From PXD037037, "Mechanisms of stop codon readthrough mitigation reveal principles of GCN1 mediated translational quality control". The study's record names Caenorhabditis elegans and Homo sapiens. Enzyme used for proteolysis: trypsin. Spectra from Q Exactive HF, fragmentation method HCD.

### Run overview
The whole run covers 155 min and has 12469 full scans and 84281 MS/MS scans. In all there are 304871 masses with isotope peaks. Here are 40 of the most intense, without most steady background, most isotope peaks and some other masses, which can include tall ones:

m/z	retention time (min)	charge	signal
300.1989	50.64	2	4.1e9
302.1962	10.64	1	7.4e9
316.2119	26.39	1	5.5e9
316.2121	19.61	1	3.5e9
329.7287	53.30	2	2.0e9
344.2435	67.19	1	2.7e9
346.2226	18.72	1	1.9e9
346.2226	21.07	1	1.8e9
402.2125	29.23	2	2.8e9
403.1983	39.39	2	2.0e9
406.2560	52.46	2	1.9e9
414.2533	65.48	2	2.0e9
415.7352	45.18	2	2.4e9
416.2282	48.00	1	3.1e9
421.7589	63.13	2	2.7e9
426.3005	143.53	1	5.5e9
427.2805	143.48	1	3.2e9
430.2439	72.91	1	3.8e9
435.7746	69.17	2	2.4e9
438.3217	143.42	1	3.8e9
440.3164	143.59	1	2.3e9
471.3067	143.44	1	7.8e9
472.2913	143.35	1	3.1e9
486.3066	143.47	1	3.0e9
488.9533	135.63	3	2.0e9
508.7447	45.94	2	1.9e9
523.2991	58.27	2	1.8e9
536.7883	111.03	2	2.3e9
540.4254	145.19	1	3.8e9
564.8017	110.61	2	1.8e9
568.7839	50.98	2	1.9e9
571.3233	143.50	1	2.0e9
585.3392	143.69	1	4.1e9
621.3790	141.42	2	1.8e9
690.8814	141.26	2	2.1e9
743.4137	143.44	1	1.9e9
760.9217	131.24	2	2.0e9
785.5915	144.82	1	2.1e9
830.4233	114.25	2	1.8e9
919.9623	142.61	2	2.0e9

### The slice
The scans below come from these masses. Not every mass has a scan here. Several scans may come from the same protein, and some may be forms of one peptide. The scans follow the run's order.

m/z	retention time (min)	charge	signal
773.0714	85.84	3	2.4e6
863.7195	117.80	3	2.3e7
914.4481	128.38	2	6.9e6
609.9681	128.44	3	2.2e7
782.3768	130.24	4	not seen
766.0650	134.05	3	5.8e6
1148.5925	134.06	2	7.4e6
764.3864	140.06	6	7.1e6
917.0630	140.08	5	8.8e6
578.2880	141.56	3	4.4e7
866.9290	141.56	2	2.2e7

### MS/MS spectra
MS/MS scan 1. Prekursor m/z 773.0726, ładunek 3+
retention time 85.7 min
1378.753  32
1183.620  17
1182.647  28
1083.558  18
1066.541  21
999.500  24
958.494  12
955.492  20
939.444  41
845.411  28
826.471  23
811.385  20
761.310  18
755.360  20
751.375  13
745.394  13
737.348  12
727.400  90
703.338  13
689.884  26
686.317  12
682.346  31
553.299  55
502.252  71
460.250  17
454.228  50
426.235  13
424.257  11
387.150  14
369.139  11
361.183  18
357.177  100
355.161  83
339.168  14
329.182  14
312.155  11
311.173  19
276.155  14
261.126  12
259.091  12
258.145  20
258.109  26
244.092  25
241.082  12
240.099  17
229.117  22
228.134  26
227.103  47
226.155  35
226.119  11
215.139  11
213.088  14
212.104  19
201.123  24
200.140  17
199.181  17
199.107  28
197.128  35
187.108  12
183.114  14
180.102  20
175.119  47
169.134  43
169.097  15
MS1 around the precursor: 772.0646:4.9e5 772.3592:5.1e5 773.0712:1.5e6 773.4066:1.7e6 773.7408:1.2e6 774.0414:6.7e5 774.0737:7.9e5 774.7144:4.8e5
Proposed peptide: PEQVVEEQPVVQEVPKPEEK (confidence 99%)
From: Nucleolar protein 16 (CELE_F49E2.5, A0A4V0IJD5)
Peak annotations: 169.13 is int. PV-CO, 197.13 is int. PV, 199.11 is a2, 200.14 is int. QV-CO, 201.12 is int. VE-CO, 226.12 is int. QP, 226.16 is int. PK, 227.10 is b2, 228.13 is int. QV, 229.12 is int. VE, 240.10 is int. EQ-H2O, 241.08 is int. EE-H2O, 258.11 is int. EQ, 258.15 is y2-H2O, 259.09 is int. EE, 276.16 is y2, 339.17 is int. EQV-H2O, 355.16 is b3, 357.18 is int. EQV, 369.14 is int. EEQ-H2O, 387.15 is int. EEQ, 424.26 is int. QPVV, 426.24 is a4, 454.23 is b4, 502.25 is y4, 553.30 is b5, 682.35 is b6, 689.88 is y12++, 727.40 is y6, 745.39 is y13-NH3++, 811.39 is b7, 826.47 is y7, 939.44 is b8, 1066.54 is y9-NH3, 1083.56 is y9, 1182.65 is y10, 1378.75 is y12

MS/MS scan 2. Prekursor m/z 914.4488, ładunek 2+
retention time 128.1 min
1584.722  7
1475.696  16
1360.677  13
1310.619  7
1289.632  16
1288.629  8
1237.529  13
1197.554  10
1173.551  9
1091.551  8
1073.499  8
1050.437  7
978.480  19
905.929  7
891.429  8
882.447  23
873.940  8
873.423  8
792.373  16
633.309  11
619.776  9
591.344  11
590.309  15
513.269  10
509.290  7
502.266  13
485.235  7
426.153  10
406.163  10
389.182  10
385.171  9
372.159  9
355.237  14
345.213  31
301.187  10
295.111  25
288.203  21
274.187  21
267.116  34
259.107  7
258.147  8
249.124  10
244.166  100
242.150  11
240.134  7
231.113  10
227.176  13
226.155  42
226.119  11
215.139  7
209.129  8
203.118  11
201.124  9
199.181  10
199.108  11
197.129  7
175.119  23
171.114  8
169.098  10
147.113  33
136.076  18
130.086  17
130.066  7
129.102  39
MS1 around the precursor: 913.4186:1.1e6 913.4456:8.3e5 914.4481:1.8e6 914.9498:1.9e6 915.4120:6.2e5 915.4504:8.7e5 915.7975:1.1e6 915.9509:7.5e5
Proposed peptide: KPTADSM(+15.99)DFLDFVTPK (confidence 90%)
From: Nucleolar protein 16 (CELE_F49E2.5, A0A4V0IJD5)
Peak annotations: 129.10 is y1-H2O, 130.09 is y1-NH3, 147.11 is y1, 209.13 is b2-NH3, 226.16 is b2, 244.17 is y2, 345.21 is y3, 385.17 is int. PTAD, 513.27 is b5, 591.34 is y5, 882.45 is precursor-CH4SO++, 905.93 is precursor-NH3++, 1237.53 is b11, 1584.72 is b14

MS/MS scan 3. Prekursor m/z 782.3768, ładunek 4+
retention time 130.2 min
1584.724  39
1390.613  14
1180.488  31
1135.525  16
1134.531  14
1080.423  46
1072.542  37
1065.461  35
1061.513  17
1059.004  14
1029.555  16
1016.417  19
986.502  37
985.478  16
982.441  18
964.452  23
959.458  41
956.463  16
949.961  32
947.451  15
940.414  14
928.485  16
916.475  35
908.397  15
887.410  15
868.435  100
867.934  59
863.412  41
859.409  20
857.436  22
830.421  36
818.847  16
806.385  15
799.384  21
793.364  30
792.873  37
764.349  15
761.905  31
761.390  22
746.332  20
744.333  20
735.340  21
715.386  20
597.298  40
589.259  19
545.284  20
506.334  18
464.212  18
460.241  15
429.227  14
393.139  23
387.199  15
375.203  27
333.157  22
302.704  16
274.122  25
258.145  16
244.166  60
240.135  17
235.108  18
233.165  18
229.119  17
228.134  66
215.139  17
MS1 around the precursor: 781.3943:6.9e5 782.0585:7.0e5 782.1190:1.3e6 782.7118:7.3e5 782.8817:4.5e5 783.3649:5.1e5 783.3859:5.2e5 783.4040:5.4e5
Proposed peptide: RTDSEM(+15.99)SQEPSKEDLEFLEFLHSEPK picked at isotope +2 (confidence 85%)
From: Nucleolar protein 16 (CELE_F49E2.5, A0A4V0IJD5)
Peak annotations: 244.17 is y2, 429.23 is y7++, 460.24 is y4, 589.26 is b5, 597.30 is y5, 818.85 is b14++, 857.44 is y7, 986.50 is y8, 1080.42 is b9

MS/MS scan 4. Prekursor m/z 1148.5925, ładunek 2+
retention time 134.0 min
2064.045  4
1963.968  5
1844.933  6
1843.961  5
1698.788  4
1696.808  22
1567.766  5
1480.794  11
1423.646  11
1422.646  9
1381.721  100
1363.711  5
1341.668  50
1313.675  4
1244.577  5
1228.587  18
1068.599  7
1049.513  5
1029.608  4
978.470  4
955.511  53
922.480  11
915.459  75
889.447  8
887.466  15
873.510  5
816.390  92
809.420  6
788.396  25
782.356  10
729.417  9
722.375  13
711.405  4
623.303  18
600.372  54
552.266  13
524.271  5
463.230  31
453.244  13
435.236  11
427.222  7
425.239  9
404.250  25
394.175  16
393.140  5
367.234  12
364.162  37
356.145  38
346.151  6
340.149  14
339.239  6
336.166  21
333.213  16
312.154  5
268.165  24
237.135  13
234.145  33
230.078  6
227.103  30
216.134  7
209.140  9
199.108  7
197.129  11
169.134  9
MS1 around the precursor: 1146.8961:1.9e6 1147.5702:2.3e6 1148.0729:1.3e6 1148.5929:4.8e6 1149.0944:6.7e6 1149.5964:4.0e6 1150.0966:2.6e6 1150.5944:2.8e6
Proposed peptide: (-17.03)-QEVLPEHVPSEIPEEPVAVSK (confidence 99%)
From: Nucleolar protein 16 (CELE_F49E2.5, A0A4V0IJD5)
Peak annotations: 169.13 is int. VP-CO, 197.13 is int. VP, 199.11 is int. PE-CO, 209.14 is int. HV-CO, 216.13 is y2-H2O, 227.10 is int. PE, 234.15 is y2, 237.14 is int. HV, 268.17 is int. PVA, 312.15 is a3, 333.21 is y3, 340.15 is b3, 346.15 is int. PEH-H2O, 356.15 is int. PEE, 364.16 is int. PEH, 367.23 is int. PVAV, 404.25 is y4, 427.22 is int. PSEI, 463.23 is int. PEHV, 524.27 is int. PSEIP, 552.27 is int. PEEPV, 600.37 is y6, 623.30 is int. PEEPVA, 711.41 is y7-H2O, 729.42 is y7, 788.40 is a7, 816.39 is b7, 887.47 is a8, 915.46 is b8, 922.48 is y17++, 955.51 is y9, 1068.60 is y10, 1228.59 is b11, 1313.68 is a12, 1341.67 is b12, 1363.71 is y13-H2O, 1381.72 is y13, 1480.79 is y14, 1567.77 is b14, 1696.81 is b15, 1843.96 is y17, 1963.97 is b18

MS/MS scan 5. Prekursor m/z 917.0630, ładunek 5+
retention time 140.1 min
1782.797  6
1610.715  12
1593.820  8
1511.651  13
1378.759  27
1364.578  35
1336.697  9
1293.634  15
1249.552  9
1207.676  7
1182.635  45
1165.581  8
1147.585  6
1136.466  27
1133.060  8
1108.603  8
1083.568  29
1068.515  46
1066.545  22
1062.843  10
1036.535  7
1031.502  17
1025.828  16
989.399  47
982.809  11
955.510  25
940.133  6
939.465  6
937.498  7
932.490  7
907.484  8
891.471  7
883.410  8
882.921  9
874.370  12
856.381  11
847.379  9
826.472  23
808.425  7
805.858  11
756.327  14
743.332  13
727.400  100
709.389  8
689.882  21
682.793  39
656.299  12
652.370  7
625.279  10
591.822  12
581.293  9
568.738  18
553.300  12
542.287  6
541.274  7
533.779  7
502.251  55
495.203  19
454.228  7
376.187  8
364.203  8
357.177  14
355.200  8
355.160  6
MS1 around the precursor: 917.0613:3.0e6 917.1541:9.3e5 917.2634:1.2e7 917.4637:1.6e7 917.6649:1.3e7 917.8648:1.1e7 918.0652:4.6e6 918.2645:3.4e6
Compared with scan 1, the neutral mass is about 2264.08 Da heavier. The peaks in common include that scan's y4, y6, y7, y9, y10, y12 and y12++.
Proposed peptide: RPTADDSMDFLDFVTAKPEKPEQVVEEQPVVQEVPKPEEK (confidence 99%)
From: Nucleolar protein 16 (CELE_F49E2.5, A0A4V0IJD5)
Peak annotations: 355.16 is int. PEQ, 355.20 is y6-H2O++, 357.18 is int. EQV, 364.20 is y6++, 376.19 is int. DFL, 454.23 is int. PEQV, 495.20 is b9++, 502.25 is y4, 533.78 is y9-NH3++, 541.27 is b5, 542.29 is y9++, 553.30 is int. PEQVV, 568.74 is b10++, 581.29 is int. PEKPE, 591.82 is y10++, 625.28 is b11++, 652.37 is int. PVVQEV, 656.30 is b6, 682.79 is b12++, 689.88 is y12++, 709.39 is y6-H2O, 727.40 is y6, 743.33 is b7, 756.33 is b13++, 805.86 is b14++, 826.47 is y7, 847.38 is b15-H2O++, 856.38 is b15++, 874.37 is b8, 932.49 is y16++, 937.50 is y8-H2O, 955.51 is y8, 982.81 is b26+++, 989.40 is b9, 1025.83 is b27+++, 1066.55 is y9-NH3, 1068.52 is b28+++, 1083.57 is y9, 1136.47 is b10, 1182.64 is y10, 1249.55 is b11, 1364.58 is b12, 1378.76 is y12, 1511.65 is b13, 1610.72 is b14, 1782.80 is b16

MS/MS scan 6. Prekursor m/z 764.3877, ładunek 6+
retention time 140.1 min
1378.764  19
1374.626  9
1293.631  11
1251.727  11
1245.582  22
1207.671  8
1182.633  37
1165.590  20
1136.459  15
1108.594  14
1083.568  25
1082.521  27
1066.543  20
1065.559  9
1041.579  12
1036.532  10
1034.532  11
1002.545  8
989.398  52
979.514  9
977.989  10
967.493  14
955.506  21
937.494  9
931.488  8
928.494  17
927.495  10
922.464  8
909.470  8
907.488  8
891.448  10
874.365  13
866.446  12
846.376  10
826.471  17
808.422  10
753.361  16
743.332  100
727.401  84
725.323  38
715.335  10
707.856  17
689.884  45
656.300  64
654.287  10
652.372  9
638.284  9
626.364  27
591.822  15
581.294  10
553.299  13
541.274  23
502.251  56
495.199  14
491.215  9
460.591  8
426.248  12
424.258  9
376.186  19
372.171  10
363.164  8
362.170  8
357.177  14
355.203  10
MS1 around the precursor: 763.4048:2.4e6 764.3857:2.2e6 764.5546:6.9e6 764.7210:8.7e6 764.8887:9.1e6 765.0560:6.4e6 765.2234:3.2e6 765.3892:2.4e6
The same neutral mass as scan 5, in a different charge state and at about the same time. Shared peaks include scan 5's y6, y7, y8, y9, y10, y10++, y12 and y12++.
Proposed peptide: RPTADDSMDFLDFVTAKPEKPEQVVEEQPVVQEVPKPEEK (confidence 90%)
From: Nucleolar protein 16 (CELE_F49E2.5, A0A4V0IJD5)
Peak annotations: 355.20 is b3, 357.18 is int. EQV, 362.17 is int. DFV, 363.16 is b7-H2O++, 372.17 is b7++, 376.19 is int. DFL, 424.26 is int. QPVV, 426.25 is b4, 491.22 is int. DFLD, 495.20 is b9++, 502.25 is y4, 541.27 is b5, 553.30 is int. PEQVV, 581.29 is int. PEKPE, 591.82 is y10++, 638.28 is b6-H2O, 656.30 is b6, 689.88 is y12++, 715.34 is a7, 725.32 is b7-H2O, 727.40 is y6, 743.33 is b7, 826.47 is y7, 846.38 is a8, 874.37 is b8, 937.49 is y8-H2O, 955.51 is y8, 989.40 is b9, 1065.56 is y9-H2O, 1066.54 is y9-NH3, 1083.57 is y9, 1136.46 is b10, 1165.59 is y10-NH3, 1182.63 is y10, 1378.76 is y12

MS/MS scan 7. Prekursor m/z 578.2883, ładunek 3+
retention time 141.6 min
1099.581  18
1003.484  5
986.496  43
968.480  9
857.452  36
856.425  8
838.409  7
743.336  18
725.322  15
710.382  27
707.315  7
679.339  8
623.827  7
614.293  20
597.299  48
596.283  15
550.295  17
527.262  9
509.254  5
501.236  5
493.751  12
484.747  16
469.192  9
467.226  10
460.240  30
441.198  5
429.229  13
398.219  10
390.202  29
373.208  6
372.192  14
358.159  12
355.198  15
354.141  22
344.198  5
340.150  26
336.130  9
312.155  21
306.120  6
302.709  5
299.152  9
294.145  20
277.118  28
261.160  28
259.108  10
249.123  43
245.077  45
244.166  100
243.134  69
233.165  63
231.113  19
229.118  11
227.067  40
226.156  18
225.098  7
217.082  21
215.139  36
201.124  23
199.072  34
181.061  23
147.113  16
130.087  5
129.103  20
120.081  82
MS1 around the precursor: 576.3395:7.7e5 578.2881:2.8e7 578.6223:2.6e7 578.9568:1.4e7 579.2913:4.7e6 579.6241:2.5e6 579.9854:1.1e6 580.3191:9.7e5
Proposed peptide: EDLEFLEFLHSEPK (confidence 99%)
From: Nucleolar protein 16 (CELE_F49E2.5, A0A4V0IJD5)
Peak annotations: 120.08 is immonium F, 129.10 is y1-H2O, 130.09 is y1-NH3, 147.11 is y1, 201.12 is int. DL-CO, 215.14 is int. LE-CO, 217.08 is a2, 225.10 is int. HS, 226.16 is y2-H2O, 227.07 is b2-H2O, 229.12 is int. DL, 233.17 is int. FL-CO, 243.13 is int. LE, 244.17 is y2, 245.08 is b2, 249.12 is int. EF-CO, 259.11 is int. EF-H2O, 261.16 is int. FL, 277.12 is int. EF, 299.15 is y5++, 336.13 is int. HSE-H2O, 340.15 is b3-H2O, 354.14 is int. HSE, 355.20 is y3-H2O, 358.16 is b3, 372.19 is int. LEF-H2O, 373.21 is y3, 390.20 is int. LEF, 398.22 is int. FLH, 429.23 is y7++, 460.24 is y4, 467.23 is int. LHSE, 469.19 is b4-H2O, 484.75 is y8-H2O++, 493.75 is y8++, 527.26 is int. EFLH, 550.30 is y9++, 597.30 is y5, 623.83 is y10++, 679.34 is y11-H2O++, 710.38 is y6, 857.45 is y7, 968.48 is y8-H2O, 986.50 is y8, 1099.58 is y9

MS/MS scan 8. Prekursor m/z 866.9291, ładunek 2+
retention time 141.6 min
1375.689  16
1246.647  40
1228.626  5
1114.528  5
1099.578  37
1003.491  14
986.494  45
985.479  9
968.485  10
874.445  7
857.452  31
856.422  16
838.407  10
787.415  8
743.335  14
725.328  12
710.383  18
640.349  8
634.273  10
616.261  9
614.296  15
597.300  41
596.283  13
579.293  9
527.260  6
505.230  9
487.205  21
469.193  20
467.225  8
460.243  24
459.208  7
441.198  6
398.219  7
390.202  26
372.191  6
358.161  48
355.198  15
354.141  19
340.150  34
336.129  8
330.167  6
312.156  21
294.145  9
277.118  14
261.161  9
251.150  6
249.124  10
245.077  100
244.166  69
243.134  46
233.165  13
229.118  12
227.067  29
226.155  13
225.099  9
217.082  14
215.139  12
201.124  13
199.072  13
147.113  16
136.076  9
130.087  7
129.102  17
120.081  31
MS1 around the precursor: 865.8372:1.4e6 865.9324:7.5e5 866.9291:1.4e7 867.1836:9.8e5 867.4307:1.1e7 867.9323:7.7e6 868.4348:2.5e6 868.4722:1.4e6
The same neutral mass as scan 7, in a different charge state and at about the same time. Recurring here: that scan's y1, y2, y4, y5, y6, y7, y8 and y9.
Proposed peptide: EDLEFLEFLHSEPK (confidence 99%)
From: Nucleolar protein 16 (CELE_F49E2.5, A0A4V0IJD5)
Peak annotations: 120.08 is immonium F, 129.10 is y1-H2O, 130.09 is y1-NH3, 147.11 is y1, 201.12 is int. DL-CO, 215.14 is int. LE-CO, 217.08 is a2, 225.10 is int. HS, 226.16 is y2-H2O, 227.07 is b2-H2O, 229.12 is int. DL, 233.17 is int. FL-CO, 243.13 is int. LE, 244.17 is y2, 245.08 is b2, 249.12 is int. EF-CO, 251.15 is int. LH, 261.16 is int. FL, 277.12 is int. EF, 330.17 is a3, 336.13 is int. HSE-H2O, 340.15 is b3-H2O, 354.14 is int. HSE, 355.20 is y3-H2O, 358.16 is b3, 372.19 is int. LEF-H2O, 390.20 is int. LEF, 398.22 is int. FLH, 459.21 is a4, 460.24 is y4, 467.23 is int. LHSE, 469.19 is b4-H2O, 487.21 is b4, 505.23 is int. DLEF, 527.26 is int. EFLH, 579.29 is y5-H2O, 597.30 is y5, 616.26 is b5-H2O, 634.27 is b5, 710.38 is y6, 857.45 is y7, 968.49 is y8-H2O, 986.49 is y8, 1099.58 is y9, 1228.63 is y10-H2O, 1246.65 is y10, 1375.69 is y11

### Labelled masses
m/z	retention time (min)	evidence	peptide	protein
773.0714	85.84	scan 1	PEQVVEEQPVVQEVPKPEEK	Nucleolar protein 16 (A0A4V0IJD5)
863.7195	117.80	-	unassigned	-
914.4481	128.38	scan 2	KPTADSM(+15.99)DFLDFVTPK	Nucleolar protein 16 (A0A4V0IJD5)
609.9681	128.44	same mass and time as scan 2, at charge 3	KPTADSM(+15.99)DFLDFVTPK	Nucleolar protein 16 (A0A4V0IJD5)
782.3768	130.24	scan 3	RTDSEM(+15.99)SQEPSKEDLEFLEFLHSEPK picked at isotope +2	Nucleolar protein 16 (A0A4V0IJD5)
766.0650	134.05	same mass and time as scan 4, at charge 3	(-17.03)-QEVLPEHVPSEIPEEPVAVSK	Nucleolar protein 16 (A0A4V0IJD5)
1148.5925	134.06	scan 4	(-17.03)-QEVLPEHVPSEIPEEPVAVSK	Nucleolar protein 16 (A0A4V0IJD5)
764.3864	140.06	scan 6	RPTADDSMDFLDFVTAKPEKPEQVVEEQPVVQEVPKPEEK	Nucleolar protein 16 (A0A4V0IJD5)
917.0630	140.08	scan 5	RPTADDSMDFLDFVTAKPEKPEQVVEEQPVVQEVPKPEEK	Nucleolar protein 16 (A0A4V0IJD5)
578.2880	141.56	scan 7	EDLEFLEFLHSEPK	Nucleolar protein 16 (A0A4V0IJD5)
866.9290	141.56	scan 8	EDLEFLEFLHSEPK	Nucleolar protein 16 (A0A4V0IJD5)

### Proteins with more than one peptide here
- Scans 1, 2, 3, 4, 5, 6, 7 and 8: 6 peptides of Nucleolar protein 16 (CELE_F49E2.5, A0A4V0IJD5). These scans cover residues 567-606, 671-707 and 782-807 of its 1285 residues.